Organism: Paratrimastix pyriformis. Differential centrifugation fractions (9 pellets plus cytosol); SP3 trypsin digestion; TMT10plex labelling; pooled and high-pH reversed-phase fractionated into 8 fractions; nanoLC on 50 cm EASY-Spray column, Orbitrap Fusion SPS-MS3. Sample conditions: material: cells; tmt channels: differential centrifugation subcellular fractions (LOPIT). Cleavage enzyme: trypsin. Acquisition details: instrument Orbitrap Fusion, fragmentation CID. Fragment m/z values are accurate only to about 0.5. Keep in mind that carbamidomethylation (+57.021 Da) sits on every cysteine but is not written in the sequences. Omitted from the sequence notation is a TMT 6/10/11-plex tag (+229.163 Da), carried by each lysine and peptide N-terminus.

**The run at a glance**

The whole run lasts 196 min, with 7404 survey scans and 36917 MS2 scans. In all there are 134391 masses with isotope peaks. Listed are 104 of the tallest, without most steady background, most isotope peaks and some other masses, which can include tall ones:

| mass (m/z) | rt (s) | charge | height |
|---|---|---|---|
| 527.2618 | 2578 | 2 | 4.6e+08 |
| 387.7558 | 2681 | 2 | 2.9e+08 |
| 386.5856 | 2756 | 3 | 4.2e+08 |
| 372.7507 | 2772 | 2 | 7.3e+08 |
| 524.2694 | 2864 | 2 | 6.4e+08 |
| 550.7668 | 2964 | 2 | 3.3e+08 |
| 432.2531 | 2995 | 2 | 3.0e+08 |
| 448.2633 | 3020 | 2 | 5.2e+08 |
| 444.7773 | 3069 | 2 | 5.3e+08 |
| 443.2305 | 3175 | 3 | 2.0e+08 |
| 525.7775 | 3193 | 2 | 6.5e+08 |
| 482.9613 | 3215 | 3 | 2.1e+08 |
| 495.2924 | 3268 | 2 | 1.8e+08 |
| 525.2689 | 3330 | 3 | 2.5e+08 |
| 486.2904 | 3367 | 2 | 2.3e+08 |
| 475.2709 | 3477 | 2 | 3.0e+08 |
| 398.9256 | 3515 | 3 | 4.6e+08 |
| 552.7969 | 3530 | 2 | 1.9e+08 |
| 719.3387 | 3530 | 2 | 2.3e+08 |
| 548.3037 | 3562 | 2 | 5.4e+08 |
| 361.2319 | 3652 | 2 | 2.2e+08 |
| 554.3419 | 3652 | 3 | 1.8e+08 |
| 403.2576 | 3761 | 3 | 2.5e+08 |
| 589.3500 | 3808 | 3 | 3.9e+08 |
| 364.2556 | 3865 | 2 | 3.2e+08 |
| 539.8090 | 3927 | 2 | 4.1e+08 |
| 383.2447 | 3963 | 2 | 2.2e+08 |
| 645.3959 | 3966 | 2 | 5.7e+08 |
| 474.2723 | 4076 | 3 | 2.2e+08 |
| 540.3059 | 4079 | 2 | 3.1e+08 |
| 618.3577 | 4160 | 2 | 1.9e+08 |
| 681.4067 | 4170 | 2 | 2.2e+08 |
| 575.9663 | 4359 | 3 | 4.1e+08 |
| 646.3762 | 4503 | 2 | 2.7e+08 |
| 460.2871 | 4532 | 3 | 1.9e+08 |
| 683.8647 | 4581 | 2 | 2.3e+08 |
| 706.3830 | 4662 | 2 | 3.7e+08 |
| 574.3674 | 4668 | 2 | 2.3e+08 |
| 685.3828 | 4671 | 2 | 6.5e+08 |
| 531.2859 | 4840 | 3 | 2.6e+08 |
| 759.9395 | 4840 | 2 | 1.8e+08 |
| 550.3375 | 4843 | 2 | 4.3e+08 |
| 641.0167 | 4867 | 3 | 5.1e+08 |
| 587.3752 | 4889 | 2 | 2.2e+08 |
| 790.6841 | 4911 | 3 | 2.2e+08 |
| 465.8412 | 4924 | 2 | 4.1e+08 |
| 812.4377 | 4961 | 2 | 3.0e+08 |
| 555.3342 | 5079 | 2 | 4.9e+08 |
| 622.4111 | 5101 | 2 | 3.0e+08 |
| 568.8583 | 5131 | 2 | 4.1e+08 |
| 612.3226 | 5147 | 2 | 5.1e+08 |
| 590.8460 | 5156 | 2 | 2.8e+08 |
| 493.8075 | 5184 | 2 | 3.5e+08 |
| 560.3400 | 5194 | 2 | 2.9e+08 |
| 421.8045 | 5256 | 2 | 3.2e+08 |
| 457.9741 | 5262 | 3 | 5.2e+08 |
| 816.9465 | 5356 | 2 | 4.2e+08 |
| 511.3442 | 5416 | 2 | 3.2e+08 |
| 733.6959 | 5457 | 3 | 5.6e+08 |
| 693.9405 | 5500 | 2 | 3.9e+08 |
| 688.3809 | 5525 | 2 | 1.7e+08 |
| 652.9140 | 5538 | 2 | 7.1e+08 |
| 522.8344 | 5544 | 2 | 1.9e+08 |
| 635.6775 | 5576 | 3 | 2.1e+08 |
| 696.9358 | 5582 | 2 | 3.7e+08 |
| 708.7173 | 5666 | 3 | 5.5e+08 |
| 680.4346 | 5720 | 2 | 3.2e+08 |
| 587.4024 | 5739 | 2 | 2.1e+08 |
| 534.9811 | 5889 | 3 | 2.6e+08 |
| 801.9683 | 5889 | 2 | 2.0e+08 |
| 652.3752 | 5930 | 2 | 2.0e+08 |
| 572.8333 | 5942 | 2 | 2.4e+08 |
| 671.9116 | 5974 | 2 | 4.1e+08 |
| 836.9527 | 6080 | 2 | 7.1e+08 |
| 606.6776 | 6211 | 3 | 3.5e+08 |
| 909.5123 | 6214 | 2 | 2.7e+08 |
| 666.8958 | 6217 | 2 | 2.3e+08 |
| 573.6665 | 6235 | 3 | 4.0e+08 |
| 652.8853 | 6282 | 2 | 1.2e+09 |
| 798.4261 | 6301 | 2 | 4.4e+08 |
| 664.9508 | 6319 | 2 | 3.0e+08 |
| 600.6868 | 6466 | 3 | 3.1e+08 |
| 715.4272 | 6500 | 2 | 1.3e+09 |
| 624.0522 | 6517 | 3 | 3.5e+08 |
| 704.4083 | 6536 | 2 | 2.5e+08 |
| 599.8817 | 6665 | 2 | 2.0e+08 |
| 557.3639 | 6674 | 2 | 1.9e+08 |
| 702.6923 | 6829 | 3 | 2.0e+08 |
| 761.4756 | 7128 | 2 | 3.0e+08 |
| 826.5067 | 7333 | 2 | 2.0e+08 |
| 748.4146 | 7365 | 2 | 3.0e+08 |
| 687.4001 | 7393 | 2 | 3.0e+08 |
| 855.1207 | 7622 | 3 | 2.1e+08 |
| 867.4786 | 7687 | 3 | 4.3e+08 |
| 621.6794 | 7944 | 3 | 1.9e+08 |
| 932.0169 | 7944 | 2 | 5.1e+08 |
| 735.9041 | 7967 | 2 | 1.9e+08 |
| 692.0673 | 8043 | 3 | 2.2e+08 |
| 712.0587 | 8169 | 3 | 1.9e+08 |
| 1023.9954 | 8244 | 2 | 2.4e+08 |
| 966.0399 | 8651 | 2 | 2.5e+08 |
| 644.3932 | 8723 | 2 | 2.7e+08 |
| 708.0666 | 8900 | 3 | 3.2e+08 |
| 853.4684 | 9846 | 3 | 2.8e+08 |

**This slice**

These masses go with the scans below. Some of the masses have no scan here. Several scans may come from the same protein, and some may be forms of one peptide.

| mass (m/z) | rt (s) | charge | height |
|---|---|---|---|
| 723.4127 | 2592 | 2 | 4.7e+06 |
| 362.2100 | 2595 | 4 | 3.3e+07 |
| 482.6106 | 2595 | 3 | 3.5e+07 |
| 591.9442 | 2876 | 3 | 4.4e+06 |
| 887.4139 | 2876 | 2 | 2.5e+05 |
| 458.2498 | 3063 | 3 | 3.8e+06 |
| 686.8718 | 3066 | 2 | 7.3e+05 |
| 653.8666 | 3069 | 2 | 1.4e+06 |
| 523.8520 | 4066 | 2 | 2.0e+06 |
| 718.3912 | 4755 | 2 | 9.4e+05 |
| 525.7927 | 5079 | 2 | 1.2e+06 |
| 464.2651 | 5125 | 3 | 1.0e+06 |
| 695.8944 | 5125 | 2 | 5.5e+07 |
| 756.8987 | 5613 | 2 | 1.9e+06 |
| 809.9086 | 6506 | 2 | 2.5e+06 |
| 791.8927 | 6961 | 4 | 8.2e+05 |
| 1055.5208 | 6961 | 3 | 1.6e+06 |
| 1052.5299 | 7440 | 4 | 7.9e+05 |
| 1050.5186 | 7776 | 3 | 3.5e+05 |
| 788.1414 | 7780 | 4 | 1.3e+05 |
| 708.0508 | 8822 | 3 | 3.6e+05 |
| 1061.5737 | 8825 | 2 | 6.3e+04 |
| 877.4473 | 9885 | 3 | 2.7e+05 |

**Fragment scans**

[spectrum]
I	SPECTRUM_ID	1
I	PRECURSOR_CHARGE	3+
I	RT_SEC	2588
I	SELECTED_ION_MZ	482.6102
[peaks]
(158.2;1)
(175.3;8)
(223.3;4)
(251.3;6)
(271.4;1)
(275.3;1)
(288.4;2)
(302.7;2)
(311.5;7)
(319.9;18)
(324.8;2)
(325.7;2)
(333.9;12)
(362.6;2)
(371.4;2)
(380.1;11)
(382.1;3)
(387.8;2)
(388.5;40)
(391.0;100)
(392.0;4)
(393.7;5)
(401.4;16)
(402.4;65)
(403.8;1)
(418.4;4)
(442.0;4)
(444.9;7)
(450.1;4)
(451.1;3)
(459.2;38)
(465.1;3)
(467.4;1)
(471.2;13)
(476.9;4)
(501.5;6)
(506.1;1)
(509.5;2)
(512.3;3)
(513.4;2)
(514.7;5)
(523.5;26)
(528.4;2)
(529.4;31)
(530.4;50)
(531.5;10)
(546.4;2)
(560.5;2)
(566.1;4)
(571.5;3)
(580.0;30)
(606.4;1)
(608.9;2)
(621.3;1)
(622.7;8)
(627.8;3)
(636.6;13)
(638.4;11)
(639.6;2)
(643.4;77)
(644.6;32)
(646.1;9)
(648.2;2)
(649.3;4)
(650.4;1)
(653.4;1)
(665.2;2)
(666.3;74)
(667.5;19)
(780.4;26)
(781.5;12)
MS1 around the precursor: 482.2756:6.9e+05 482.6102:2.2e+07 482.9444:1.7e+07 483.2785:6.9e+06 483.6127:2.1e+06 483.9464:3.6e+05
What each peak is:
y1 +R	175.3
y4 +ELI	530.4
y5 +L	643.4
y6 +H	780.4
y6²⁺	391.0
b3 +GNQ	529.4
b4 +H	666.3
b4²⁺	333.9
b5²⁺ +H	402.4
b8²⁺ +LEL	580.0
b9²⁺ +I	636.6
a3	501.5
a4	638.4
y3 or b2	401.4
y7²⁺ or b6²⁺	459.2
b7²⁺ or y8²⁺	523.5
y4+i	531.5
y5+i	644.6
b4+i	667.5
y6+i	781.5
Ranking:
1. GNQHHLELIR (99%)
Source protein: 14-3-3 protein epsilon (PAPYR_2795, A0ABQ8UP39)

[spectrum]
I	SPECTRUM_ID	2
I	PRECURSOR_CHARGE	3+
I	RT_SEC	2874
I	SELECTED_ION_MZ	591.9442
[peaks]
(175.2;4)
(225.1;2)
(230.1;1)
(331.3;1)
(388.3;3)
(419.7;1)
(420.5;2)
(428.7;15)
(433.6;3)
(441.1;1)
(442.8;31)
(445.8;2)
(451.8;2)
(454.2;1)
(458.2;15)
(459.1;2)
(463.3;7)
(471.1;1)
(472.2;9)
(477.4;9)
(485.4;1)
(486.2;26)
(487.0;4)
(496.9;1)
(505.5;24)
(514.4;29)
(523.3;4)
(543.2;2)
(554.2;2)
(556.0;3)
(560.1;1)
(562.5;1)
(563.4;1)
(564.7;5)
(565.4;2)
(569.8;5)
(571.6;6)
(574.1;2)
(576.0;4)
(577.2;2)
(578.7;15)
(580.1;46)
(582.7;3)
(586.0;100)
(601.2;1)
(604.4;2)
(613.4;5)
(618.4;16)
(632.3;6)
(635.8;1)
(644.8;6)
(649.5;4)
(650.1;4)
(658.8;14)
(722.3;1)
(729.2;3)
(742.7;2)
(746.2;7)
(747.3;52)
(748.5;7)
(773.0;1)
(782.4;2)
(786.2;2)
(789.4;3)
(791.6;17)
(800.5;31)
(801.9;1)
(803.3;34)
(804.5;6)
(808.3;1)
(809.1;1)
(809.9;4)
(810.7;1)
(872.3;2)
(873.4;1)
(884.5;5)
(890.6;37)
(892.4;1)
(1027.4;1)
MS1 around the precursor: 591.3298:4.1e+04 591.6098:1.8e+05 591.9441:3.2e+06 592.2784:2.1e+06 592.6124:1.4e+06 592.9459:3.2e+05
What each peak is:
y1 +R	175.2
y4 +PAD	458.2
y5 +C	618.4
y6 +Q	746.2
y7 +G	803.3
y8²⁺ +S	445.8
y9 +H	1027.4
y9²⁺	514.4
b2 +TG	388.3
b4 +PF	632.3
b5 +D	747.3
b6 +H	884.5
b6²⁺	442.8
b7²⁺ +S	486.2
b9²⁺ +GQ	578.7
b10²⁺ +C	658.8
b12²⁺ +PA	742.7
b13²⁺ +D	800.5
b7-H2O²⁺	477.4
b13-H2O²⁺	791.6
prec-H2O³⁺	586.0
y4+i	459.1
b5+i	748.5
y7+i	804.5
Ranking:
1. TGPFDHSGQCPADR (99%)
Source protein: Notchless protein (PAPYR_284, A0ABQ8UX47)

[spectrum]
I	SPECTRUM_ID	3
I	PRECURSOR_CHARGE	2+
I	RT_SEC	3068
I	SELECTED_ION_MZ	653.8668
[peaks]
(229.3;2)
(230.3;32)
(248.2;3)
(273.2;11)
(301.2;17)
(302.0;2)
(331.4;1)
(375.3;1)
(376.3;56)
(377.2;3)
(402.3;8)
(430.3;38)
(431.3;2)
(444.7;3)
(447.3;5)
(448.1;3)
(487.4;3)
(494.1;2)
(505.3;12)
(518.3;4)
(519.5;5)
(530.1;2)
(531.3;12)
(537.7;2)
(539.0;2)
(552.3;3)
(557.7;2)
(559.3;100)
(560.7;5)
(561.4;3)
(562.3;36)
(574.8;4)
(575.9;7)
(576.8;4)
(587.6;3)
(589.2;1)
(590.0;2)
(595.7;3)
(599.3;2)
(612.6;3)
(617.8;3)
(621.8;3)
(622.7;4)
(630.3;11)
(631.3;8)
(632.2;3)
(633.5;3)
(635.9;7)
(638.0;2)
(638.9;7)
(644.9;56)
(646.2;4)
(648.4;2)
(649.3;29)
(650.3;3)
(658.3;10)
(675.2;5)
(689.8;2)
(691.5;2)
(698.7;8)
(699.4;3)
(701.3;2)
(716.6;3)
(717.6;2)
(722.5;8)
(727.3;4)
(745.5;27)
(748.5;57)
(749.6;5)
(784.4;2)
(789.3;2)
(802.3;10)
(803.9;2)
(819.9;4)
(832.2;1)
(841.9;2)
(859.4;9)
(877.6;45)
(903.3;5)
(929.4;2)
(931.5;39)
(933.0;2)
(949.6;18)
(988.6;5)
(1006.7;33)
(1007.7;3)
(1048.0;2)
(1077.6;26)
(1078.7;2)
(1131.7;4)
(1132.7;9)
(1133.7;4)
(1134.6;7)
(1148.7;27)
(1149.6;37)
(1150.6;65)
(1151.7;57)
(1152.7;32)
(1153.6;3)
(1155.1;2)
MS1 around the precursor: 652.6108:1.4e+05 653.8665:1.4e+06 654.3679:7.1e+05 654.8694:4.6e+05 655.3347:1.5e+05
What each peak is:
y1 +K	376.3
y2 +E	505.3
y3 +G	562.3
y4 +S	649.3
y5 +V	748.5
y6 +E	877.6
y7 +E	1006.7
b1 +A	301.2
b2 +E	430.3
b3 +E	559.3
b4 +V	658.3
b5 +S	745.5
b6 +G	802.3
b7 +E	931.5
y2-H2O	487.4
y6-H2O	859.4
y7-H2O	988.6
b6-H2O	784.4
a1	273.2
a2	402.3
a3	531.3
a4	630.3
prec-H2O²⁺	644.9
y1+i	377.2
b2+i	431.3
y4+i	650.3
y5+i	749.6
y7+i	1007.7
Ranking:
1. AEEVSGEK (99%)
Source protein: 14-3-3 protein epsilon (PAPYR_2795, A0ABQ8UP39)

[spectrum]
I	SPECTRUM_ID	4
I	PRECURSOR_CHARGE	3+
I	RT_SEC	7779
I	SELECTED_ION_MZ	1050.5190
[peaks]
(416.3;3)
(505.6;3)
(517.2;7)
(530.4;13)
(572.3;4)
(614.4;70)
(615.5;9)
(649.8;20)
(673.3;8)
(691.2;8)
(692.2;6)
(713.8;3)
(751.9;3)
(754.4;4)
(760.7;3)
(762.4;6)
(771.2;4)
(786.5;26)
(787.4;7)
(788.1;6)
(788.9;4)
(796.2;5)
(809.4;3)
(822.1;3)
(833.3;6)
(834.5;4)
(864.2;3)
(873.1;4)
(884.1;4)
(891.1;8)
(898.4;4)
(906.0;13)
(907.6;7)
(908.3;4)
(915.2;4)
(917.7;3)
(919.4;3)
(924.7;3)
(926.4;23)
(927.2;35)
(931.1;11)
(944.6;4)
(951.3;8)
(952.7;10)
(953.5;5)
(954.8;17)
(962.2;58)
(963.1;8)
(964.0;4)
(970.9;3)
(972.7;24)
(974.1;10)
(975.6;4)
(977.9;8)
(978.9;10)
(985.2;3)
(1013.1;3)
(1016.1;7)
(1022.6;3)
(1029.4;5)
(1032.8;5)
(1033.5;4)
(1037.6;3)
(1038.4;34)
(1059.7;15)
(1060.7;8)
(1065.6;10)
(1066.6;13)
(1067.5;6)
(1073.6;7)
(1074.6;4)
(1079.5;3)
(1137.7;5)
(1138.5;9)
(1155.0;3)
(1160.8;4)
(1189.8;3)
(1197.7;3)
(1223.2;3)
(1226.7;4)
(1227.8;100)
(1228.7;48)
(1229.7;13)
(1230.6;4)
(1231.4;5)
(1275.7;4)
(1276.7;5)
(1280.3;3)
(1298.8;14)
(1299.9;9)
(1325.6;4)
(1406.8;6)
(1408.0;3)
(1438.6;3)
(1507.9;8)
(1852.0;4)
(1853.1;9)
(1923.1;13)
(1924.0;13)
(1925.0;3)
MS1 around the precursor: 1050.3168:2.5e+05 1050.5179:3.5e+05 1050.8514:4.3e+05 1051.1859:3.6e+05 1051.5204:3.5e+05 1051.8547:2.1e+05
What each peak is:
y2 +EK	505.6
y4 +GE	691.2
y8	1059.7
y8²⁺	530.4
y10 +PA	1227.8
y10²⁺	614.4
y11 +A	1298.8
y11²⁺	649.8
y15²⁺	822.1
b3 +DNL	572.3
b5 +TL	786.5
b6 +W	972.7
b7 +T	1073.6
b8 +S	1160.8
b9 +D	1275.7
b10 +M	1406.8
b11 +T	1507.9
b14²⁺ +TDG	891.1
b15 +A	1852.0
b15²⁺	926.4
b16 +A	1923.1
b16²⁺	962.2
b6-H2O	954.8
b4 or y4-H2O	673.3
b5+i	787.4
y8+i	1060.7
b7+i	1074.6
y10+i	1228.7
y11+i	1299.9
b10+i	1408.0
b16+i	1924.0
Ranking:
1. DNLTLWTSDMTTDGAAPAPQ[+0.9840]AAGEEK (85%)
2. another sequence or form (15%)
Source protein: 14-3-3 protein epsilon (PAPYR_2795, A0ABQ8UP39)

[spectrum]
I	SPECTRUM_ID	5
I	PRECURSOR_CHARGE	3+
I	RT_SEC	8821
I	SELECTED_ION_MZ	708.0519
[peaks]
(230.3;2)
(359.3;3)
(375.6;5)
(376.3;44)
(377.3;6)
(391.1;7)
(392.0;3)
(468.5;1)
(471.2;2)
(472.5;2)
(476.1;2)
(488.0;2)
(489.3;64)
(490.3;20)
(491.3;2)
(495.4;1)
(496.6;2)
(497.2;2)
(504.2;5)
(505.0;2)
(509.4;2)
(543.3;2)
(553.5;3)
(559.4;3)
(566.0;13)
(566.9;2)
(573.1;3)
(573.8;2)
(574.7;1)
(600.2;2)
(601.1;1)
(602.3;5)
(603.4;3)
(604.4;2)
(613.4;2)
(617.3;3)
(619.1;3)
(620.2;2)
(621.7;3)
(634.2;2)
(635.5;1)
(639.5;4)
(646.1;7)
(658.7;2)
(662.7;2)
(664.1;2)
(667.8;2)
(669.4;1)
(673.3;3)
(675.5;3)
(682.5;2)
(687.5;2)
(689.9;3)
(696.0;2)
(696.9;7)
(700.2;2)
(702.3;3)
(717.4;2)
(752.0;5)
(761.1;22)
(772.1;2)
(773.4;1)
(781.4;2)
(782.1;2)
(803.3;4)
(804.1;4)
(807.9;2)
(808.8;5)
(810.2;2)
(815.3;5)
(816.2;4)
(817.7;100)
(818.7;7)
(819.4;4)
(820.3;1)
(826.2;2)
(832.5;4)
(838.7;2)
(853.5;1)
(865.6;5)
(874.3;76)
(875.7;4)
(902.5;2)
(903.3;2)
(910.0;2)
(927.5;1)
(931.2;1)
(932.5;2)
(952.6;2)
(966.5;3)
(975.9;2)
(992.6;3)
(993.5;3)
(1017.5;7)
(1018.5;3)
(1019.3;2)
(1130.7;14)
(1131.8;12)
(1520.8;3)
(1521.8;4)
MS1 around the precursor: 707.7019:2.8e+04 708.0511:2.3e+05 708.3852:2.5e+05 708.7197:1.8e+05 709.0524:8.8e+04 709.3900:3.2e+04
What each peak is:
y1 +K	376.3
y2 +L	489.3
y5 +N[+0.9840]DI	832.5
y6 +C	992.6
y7²⁺ +I	553.5
b4	702.3
b6 +LS	902.5
b7 +D	1017.5
b8 +I	1130.7
b8²⁺	566.0
b11 +CN[+0.9840]D	1520.8
b11²⁺	761.1
b12²⁺ +I	817.7
b13²⁺ +L	874.3
y1+i	377.3
y2+i	490.3
b7+i	1018.5
b8+i	1131.8
Ranking:
1. IETELSDICN[+0.9840]DILK (99%)
Source protein: 14-3-3 protein epsilon (PAPYR_2795, A0ABQ8UP39)

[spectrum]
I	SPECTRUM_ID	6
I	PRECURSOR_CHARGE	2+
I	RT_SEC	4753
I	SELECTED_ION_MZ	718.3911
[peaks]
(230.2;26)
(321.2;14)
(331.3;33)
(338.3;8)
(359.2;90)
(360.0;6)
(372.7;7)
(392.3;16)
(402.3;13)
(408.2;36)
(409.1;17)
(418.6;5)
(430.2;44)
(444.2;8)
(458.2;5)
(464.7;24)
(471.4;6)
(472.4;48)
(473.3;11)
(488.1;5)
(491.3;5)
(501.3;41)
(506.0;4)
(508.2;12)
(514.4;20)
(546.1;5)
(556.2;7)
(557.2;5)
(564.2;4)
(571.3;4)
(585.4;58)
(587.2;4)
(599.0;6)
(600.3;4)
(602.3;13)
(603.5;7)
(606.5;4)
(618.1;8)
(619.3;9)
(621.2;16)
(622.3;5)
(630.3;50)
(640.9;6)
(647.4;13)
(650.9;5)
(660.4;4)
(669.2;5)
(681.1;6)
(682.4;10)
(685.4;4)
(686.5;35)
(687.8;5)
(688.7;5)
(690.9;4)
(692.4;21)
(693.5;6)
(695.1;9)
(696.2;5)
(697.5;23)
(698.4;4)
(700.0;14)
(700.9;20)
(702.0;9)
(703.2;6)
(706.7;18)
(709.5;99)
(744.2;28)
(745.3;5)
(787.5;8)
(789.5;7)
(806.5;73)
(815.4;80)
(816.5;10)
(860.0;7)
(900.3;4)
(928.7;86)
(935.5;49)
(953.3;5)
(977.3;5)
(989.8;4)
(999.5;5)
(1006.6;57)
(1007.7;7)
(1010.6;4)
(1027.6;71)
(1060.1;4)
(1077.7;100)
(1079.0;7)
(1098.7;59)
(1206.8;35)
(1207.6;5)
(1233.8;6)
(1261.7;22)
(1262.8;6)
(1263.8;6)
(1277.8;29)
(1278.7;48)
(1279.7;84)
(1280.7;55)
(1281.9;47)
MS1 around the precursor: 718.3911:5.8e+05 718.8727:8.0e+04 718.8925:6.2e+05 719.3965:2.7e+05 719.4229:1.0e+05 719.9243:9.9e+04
What each peak is:
y2 +YR	338.3
y4 +VA	508.2
y6 +AL	692.4
y7 +N	806.5
y8 +E	935.5
y9 +A	1006.6
y10 +A	1077.7
b1 +E	359.2
b2 +A	430.2
b3 +A	501.3
b4 +E	630.3
b5 +N	744.2
b6 +A	815.4
b8 +LV	1027.6
b9 +A	1098.7
b10 +Y	1261.7
y2-NH3	321.2
y3-NH3	392.3
y4-NH3	491.3
y7-NH3	789.5
b8-NH3	1010.6
a1	331.3
a2	402.3
a4	602.3
a6	787.5
prec-H2O²⁺	709.5
y6+i	693.5
b5+i	745.3
b6+i	816.5
y9+i	1007.7
b10+i	1262.8
Ranking:
1. EAAENALVAYR (99%)
Source protein: 14-3-3 protein epsilon (PAPYR_2795, A0ABQ8UP39)

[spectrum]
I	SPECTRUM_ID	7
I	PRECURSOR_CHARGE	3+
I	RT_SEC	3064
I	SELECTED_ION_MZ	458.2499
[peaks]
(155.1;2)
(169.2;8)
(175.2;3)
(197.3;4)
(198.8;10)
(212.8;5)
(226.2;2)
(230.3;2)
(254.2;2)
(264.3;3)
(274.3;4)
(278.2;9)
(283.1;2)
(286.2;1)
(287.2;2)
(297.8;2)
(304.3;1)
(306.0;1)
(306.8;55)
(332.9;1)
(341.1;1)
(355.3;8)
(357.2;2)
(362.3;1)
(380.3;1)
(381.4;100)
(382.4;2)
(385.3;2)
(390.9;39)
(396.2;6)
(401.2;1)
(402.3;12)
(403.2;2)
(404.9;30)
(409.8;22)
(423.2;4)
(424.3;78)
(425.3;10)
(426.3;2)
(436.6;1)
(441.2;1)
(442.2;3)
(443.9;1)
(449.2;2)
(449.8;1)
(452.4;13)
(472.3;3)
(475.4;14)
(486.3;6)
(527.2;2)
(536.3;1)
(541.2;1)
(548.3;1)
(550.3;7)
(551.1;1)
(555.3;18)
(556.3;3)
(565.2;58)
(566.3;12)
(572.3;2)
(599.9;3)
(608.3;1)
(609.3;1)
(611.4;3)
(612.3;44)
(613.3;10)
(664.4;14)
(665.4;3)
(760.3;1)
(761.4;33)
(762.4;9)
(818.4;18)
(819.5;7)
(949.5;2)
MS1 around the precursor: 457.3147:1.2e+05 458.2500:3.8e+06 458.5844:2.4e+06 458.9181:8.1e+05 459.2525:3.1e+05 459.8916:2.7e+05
What each peak is:
y1 +R	175.2
y2 +V	274.3
y3 +Q	402.3
y4 +Y	565.2
y4²⁺	283.1
y5 +V	664.4
y6 +P	761.4
y6²⁺	381.4
y7 +G	818.4
y7²⁺	409.8
y8 +M	949.5
y8²⁺	475.4
b2 +GH	424.3
b2²⁺	212.8
b3 +M	555.3
b3²⁺	278.2
b4 +G	612.3
b4²⁺	306.8
b5²⁺ +P	355.3
b6²⁺ +V	404.9
b7²⁺ +Y	486.3
b8²⁺ +Q	550.3
b9²⁺ +V	599.9
a3	527.2
prec-H2O³⁺	452.4
y3+i	403.2
b2+i	425.3
b3+i	556.3
y4+i	566.3
b4+i	613.3
y5+i	665.4
y6+i	762.4
y7+i	819.5
Ranking:
1. GHMGPVYQVR (99%)
Source protein: Notchless protein (PAPYR_284, A0ABQ8UX47)

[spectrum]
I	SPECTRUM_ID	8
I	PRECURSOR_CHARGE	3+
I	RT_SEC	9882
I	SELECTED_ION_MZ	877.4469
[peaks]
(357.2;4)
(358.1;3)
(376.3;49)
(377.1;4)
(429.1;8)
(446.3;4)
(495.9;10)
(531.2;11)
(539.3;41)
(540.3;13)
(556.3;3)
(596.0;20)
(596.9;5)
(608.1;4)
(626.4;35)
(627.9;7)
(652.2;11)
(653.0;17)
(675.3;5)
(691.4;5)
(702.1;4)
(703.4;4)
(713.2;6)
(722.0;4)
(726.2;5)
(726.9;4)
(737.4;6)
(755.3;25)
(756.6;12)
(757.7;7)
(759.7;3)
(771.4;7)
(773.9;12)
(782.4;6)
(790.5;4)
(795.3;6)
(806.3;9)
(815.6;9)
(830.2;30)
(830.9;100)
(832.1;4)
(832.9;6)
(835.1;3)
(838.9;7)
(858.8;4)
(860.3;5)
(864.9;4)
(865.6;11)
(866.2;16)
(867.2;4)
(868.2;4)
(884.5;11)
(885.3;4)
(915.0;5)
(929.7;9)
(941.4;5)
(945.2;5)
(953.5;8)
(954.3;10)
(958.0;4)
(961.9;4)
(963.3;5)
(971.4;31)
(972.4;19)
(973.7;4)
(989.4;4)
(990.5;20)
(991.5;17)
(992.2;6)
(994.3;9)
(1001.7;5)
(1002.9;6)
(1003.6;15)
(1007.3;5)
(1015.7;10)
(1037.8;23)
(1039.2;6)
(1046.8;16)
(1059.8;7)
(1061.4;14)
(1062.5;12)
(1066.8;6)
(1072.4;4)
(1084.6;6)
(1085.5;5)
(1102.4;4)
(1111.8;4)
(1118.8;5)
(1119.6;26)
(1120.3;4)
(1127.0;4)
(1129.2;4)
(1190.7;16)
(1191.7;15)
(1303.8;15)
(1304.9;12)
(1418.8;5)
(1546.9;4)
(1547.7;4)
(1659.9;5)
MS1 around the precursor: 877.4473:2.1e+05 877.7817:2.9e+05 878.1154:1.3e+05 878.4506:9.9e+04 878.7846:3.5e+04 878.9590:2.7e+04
What each peak is:
y1 +K	376.3
y2 +Y	539.3
y3 +S	626.4
y4 +E	755.3
y5 +E	884.5
y6 +S	971.4
y7 +L	1084.6
b2 +QA	429.1
b4 +FD	691.4
b5 +D	806.3
b7 +AI	990.5
b7²⁺	495.9
b8 +A	1061.4
b9 +E	1190.7
b9²⁺	596.0
b10 +L	1303.8
b10²⁺	652.2
b11 +D	1418.8
b12 +Q	1546.9
b12²⁺	773.9
b13 +L	1659.9
b17²⁺	1046.8
y4-H2O	737.4
y6-H2O	953.5
y6-NH3	954.3
b6-NH3	860.3
y2+i	540.3
y5+i	885.3
y6+i	972.4
b8+i	1062.5
y7+i	1085.5
b9+i	1191.7
b10+i	1304.9
Ranking:
1. QAFDDAIAELDQLSEESYK (99%)
Source protein: 14-3-3 protein epsilon (PAPYR_2795, A0ABQ8UP39)

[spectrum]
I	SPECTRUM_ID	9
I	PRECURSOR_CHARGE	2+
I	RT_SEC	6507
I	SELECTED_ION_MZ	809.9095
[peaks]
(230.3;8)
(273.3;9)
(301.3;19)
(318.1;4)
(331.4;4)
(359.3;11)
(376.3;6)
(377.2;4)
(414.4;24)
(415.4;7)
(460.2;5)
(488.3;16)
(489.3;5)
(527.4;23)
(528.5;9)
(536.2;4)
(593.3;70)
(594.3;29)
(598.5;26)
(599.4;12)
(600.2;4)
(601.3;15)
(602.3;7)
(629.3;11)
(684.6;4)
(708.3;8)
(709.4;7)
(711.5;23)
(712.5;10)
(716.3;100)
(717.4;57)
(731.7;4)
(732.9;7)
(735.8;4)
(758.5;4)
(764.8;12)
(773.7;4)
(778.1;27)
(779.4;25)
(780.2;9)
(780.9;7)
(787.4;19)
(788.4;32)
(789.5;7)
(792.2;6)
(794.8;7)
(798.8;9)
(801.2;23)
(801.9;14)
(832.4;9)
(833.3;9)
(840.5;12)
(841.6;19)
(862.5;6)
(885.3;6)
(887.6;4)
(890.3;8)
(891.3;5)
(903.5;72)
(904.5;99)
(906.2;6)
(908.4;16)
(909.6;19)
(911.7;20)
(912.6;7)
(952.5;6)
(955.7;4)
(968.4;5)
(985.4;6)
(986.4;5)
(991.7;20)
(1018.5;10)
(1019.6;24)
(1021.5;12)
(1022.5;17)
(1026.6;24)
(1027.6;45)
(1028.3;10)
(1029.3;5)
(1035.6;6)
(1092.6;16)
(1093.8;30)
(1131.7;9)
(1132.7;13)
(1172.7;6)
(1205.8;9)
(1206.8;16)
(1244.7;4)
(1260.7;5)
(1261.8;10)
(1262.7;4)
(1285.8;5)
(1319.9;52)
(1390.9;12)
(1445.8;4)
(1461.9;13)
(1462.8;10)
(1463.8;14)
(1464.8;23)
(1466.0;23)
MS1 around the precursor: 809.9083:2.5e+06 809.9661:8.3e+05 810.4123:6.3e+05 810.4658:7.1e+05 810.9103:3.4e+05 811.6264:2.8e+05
What each peak is:
y6	832.4
y7 +A	903.5
y8 +D	1018.5
y9 +I	1131.7
y10 +E	1260.7
b1 +E	359.3
b2 +E	488.3
b3 +I	601.3
b4 +D	716.3
b5 +A	787.4
b7 +PT	985.4
y2-NH3	318.1
a1	331.4
a2	460.2
prec-H2O²⁺	801.2
b2+i	489.3
b3+i	602.3
b4+i	717.4
Ranking:
1. EEIDAPTWLCR (80%)
2. another sequence or form (20%)
Source protein: Bromodomain and PHD finger-containing protein 1 (PAPYR_6106, A0ABQ8UI98), if the peptide is right

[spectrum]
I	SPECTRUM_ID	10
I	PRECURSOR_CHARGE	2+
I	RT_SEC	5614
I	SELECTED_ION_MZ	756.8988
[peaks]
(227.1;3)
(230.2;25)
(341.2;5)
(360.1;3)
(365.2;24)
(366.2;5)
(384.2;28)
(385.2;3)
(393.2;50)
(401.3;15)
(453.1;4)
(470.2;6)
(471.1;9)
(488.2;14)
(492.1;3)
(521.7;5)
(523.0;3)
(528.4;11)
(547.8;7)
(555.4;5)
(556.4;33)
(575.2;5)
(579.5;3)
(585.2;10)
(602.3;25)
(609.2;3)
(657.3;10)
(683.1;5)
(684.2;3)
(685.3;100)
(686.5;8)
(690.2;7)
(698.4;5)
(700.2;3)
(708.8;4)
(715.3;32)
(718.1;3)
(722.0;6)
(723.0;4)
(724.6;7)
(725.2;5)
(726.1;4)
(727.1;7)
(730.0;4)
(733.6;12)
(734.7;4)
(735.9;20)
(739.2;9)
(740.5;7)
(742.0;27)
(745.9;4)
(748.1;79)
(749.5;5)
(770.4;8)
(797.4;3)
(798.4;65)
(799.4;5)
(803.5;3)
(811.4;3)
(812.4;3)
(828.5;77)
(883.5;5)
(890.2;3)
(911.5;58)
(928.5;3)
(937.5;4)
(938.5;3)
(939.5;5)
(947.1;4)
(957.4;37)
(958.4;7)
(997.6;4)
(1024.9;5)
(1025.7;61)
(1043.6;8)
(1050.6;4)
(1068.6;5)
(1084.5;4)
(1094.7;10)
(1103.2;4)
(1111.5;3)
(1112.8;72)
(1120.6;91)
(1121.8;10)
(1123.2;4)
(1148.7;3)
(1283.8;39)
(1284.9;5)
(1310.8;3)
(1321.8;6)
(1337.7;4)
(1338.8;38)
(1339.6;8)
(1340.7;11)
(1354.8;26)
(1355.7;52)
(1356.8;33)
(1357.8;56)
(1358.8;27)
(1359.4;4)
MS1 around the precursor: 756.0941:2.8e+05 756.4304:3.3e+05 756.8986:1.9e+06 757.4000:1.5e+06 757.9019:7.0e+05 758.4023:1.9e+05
What each peak is:
y3 +PER	401.3
y4 +S	488.2
y5 +N	602.3
y6 +L	715.3
y7 +I	828.5
y8 +E	957.4
y9 +Y	1120.6
b1 +Y	393.2
b2 +Y	556.4
b3 +E	685.3
b4 +I	798.4
b5 +L	911.5
b6 +N	1025.7
b7 +S	1112.8
b9 +PE	1338.8
y3-NH3	384.2
y5-NH3	585.2
y6-NH3	698.4
y7-NH3	811.4
y8-H2O	939.5
b7-H2O	1094.7
b9-NH3	1321.8
a1	365.2
a2	528.4
a3	657.3
a4	770.4
prec-H2O²⁺	748.1
y3-NH3+i	385.2
b3+i	686.5
b4+i	799.4
y8+i	958.4
y9+i	1121.8
Ranking:
1. YYEILNSPER (99%)
Source protein: 14-3-3 protein epsilon (PAPYR_2795, A0ABQ8UP39)

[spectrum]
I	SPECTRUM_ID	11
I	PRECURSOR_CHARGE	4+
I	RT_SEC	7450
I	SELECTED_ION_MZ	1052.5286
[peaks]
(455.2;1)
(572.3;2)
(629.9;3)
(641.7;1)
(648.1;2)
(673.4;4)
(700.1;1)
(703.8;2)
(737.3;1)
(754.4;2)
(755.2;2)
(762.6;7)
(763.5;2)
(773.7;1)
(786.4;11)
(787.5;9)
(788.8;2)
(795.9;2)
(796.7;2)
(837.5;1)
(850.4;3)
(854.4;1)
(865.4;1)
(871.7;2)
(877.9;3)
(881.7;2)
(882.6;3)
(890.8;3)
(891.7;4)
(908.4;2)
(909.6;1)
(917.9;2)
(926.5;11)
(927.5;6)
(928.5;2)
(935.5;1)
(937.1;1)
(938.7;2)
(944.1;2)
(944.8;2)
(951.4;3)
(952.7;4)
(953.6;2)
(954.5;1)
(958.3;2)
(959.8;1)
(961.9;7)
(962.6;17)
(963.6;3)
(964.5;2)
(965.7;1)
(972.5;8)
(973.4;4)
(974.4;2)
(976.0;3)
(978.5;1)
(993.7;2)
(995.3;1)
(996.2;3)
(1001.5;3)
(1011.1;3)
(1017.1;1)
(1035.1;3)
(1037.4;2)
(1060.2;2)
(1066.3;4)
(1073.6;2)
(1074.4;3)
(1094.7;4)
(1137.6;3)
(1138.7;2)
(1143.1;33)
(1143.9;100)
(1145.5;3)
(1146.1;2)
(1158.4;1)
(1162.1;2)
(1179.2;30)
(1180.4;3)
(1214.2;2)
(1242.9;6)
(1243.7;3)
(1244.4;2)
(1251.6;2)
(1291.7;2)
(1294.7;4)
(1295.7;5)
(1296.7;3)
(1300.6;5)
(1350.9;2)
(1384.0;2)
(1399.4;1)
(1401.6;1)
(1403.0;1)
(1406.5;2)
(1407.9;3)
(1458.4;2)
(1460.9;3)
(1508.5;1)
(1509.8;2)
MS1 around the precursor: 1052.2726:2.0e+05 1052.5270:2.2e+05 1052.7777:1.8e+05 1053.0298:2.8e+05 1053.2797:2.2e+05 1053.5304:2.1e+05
Relative to scan 4, this peptide measures about 1057.55 Da heavier. The peaks in common include scan 4's b3, b5, b6 and b15²⁺. Shifted by that mass, divided by the ion's charge: scan 4's y10²⁺ to 1143.1 (y18²⁺ here).
What each peak is:
y18²⁺	1143.1
y20²⁺ +AA	1214.2
y21²⁺ +G	1242.9
b3 +DNL	572.3
b4 +T	673.4
b5 +L	786.4
b6 +W	972.5
b15²⁺	926.5
b6+i	973.4
Ranking:
1. DNLTLWTSDMTTDGAAPAPQAAGEEKAEEVSGEK (90%)
Source protein: 14-3-3 protein epsilon (PAPYR_2795, A0ABQ8UP39)

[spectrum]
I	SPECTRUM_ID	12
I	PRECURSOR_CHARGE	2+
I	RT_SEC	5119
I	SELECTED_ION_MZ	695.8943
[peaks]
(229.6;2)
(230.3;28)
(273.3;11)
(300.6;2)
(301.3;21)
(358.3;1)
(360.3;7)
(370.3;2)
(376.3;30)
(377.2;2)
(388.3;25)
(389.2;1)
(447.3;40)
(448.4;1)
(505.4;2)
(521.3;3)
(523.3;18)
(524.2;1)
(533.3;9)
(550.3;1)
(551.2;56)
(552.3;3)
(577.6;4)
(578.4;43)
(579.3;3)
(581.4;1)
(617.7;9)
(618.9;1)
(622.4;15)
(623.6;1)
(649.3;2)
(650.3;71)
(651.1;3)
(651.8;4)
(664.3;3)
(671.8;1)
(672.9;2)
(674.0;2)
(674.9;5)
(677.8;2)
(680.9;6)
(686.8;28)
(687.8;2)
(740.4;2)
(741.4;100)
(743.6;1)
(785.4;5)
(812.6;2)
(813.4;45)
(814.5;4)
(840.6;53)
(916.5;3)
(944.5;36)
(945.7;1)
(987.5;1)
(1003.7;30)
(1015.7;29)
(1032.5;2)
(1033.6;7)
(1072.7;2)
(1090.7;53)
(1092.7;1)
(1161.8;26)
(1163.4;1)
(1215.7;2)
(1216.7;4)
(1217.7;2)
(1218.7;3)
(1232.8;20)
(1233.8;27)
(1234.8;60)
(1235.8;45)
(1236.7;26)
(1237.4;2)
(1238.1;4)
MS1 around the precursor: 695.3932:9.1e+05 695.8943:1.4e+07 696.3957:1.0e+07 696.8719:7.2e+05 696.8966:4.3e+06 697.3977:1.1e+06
What each peak is:
y1 +K	376.3
y2 +A	447.3
y3 +M	578.4
y4 +Y	741.4
y5 +V	840.6
y6 +Y	1003.7
y7 +S	1090.7
b1 +A	301.3
b2 +S	388.3
b3 +Y	551.2
b4 +V	650.3
b5 +Y	813.4
b6 +M	944.5
b7 +A	1015.7
b2-H2O	370.3
b3-H2O	533.3
a1	273.3
a2	360.3
a3	523.3
a4	622.4
a5	785.4
a6	916.5
prec-H2O²⁺	686.8
y1+i	377.2
b2+i	389.2
y2+i	448.4
b3+i	552.3
y3+i	579.3
b5+i	814.5
b6+i	945.7
Ranking:
1. ASYVYMAK (99%)
Source protein: 14-3-3 protein epsilon (PAPYR_2795, A0ABQ8UP39)

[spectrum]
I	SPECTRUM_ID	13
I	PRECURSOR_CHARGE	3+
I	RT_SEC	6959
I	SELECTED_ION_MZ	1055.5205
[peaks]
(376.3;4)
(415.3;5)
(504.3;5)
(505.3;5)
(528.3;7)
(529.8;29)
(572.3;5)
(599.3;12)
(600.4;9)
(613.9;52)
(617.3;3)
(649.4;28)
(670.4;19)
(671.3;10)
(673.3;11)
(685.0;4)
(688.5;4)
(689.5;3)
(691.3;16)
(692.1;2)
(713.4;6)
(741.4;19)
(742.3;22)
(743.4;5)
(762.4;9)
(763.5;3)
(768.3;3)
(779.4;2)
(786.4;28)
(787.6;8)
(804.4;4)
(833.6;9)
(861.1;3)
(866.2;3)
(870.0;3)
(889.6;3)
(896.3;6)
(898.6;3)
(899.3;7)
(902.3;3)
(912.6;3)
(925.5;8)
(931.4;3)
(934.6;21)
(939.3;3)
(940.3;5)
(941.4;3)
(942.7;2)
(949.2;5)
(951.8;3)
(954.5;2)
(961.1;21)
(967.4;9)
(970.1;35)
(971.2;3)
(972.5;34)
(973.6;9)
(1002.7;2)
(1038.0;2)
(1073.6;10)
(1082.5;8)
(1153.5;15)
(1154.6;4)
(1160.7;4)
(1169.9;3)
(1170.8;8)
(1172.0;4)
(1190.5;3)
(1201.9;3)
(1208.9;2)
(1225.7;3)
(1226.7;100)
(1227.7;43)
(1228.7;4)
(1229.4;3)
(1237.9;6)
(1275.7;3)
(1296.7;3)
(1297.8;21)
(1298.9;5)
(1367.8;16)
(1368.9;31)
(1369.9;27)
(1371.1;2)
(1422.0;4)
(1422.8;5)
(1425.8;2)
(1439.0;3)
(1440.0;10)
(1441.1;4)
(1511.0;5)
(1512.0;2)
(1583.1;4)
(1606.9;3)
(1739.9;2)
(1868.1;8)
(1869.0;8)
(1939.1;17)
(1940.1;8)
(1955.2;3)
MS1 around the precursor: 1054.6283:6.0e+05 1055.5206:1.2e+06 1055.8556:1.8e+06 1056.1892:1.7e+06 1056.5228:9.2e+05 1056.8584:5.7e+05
Relative to scan 4, the neutral mass is about 15.00 Da heavier. The peaks in common include scan 4's b6, b7, b8, b9, y2, y4, y10²⁺ and y11²⁺. Moved by the same mass, divided by the ion's charge: that scan's b16²⁺ to 970.1.
What each peak is:
y1 +K	376.3
y2 +E	505.3
y4 +GE	691.3
y5 +A	762.4
y6 +A	833.6
y8²⁺ +PQ	529.8
y10 +PA	1226.7
y10²⁺	613.9
y11 +A	1297.8
y11²⁺	649.4
y12 +A	1368.9
y12²⁺	685.0
y13 +G	1425.8
y13²⁺	713.4
b3 +DNL	572.3
b4 +T	673.3
b5 +L	786.4
b6 +W	972.5
b7 +T	1073.6
b8 +S	1160.7
b9 +D	1275.7
b10 +M[+15.9949]	1422.8
b13 +TTD	1739.9
b15 +GA	1868.1
b15²⁺	934.6
b16 +A	1939.1
b16²⁺	970.1
y3-NH3	617.3
b6-H2O	954.5
b15-H2O²⁺	925.5
b16-H2O²⁺	961.1
y5+i	763.5
b6+i	973.6
y10+i	1227.7
y11+i	1298.9
y12+i	1369.9
b15+i	1869.0
b16+i	1940.1
Ranking:
1. DNLTLWTSDM[+15.9949]TTDGAAPAPQAAGEEK (99%)
Source protein: 14-3-3 protein epsilon (PAPYR_2795, A0ABQ8UP39)

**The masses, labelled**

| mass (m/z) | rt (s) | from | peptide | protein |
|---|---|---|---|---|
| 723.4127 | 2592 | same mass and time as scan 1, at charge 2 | GNQHHLELIR | 14-3-3 protein epsilon (A0ABQ8UP39) |
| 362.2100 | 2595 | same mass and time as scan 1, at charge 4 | GNQHHLELIR | 14-3-3 protein epsilon (A0ABQ8UP39) |
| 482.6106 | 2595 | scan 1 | GNQHHLELIR | 14-3-3 protein epsilon (A0ABQ8UP39) |
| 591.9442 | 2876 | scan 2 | TGPFDHSGQCPADR | Notchless protein (A0ABQ8UX47) |
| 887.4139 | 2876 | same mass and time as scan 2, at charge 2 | TGPFDHSGQCPADR | Notchless protein (A0ABQ8UX47) |
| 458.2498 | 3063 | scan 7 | GHMGPVYQVR | Notchless protein (A0ABQ8UX47) |
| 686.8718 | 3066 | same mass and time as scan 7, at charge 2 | GHMGPVYQVR | Notchless protein (A0ABQ8UX47) |
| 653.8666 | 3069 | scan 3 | AEEVSGEK | 14-3-3 protein epsilon (A0ABQ8UP39) |
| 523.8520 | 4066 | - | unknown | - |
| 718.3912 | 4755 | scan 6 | EAAENALVAYR | 14-3-3 protein epsilon (A0ABQ8UP39) |
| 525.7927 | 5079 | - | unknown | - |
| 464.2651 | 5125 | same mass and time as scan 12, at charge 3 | ASYVYMAK | 14-3-3 protein epsilon (A0ABQ8UP39) |
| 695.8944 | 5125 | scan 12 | ASYVYMAK | 14-3-3 protein epsilon (A0ABQ8UP39) |
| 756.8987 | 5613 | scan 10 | YYEILNSPER | 14-3-3 protein epsilon (A0ABQ8UP39) |
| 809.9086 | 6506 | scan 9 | EEIDAPTWLCR (uncertain) | Bromodomain and PHD finger-containing protein 1 (A0ABQ8UI98), if the peptide is right |
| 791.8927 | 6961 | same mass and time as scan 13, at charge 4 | DNLTLWTSDM[+15.9949]TTDGAAPAPQAAGEEK | 14-3-3 protein epsilon (A0ABQ8UP39) |
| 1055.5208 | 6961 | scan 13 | DNLTLWTSDM[+15.9949]TTDGAAPAPQAAGEEK | 14-3-3 protein epsilon (A0ABQ8UP39) |
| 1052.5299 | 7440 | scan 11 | DNLTLWTSDMTTDGAAPAPQAAGEEKAEEVSGEK | 14-3-3 protein epsilon (A0ABQ8UP39) |
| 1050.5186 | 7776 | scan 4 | DNLTLWTSDMTTDGAAPAPQ[+0.9840]AAGEEK | 14-3-3 protein epsilon (A0ABQ8UP39) |
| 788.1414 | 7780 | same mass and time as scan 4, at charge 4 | DNLTLWTSDMTTDGAAPAPQ[+0.9840]AAGEEK | 14-3-3 protein epsilon (A0ABQ8UP39) |
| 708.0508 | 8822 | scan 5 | IETELSDICN[+0.9840]DILK | 14-3-3 protein epsilon (A0ABQ8UP39) |
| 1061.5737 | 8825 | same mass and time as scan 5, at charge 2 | IETELSDICN[+0.9840]DILK | 14-3-3 protein epsilon (A0ABQ8UP39) |
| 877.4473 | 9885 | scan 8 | QAFDDAIAELDQLSEESYK | 14-3-3 protein epsilon (A0ABQ8UP39) |

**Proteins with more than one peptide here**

- Scans 1, 3, 4, 5, 6, 8, 10, 11, 12 and 13: 9 peptides of 14-3-3 protein epsilon (PAPYR_2795, A0ABQ8UP39). These scans cover residues 7-14, 76-85, 91-104, 145-155, 183-192, 199-217 and 228-261 of its 266 residues.
- Scans 2 and 7: 2 peptides of Notchless protein (PAPYR_284, A0ABQ8UX47). These scans cover residues 316-329 and 407-416 of its 1087 residues.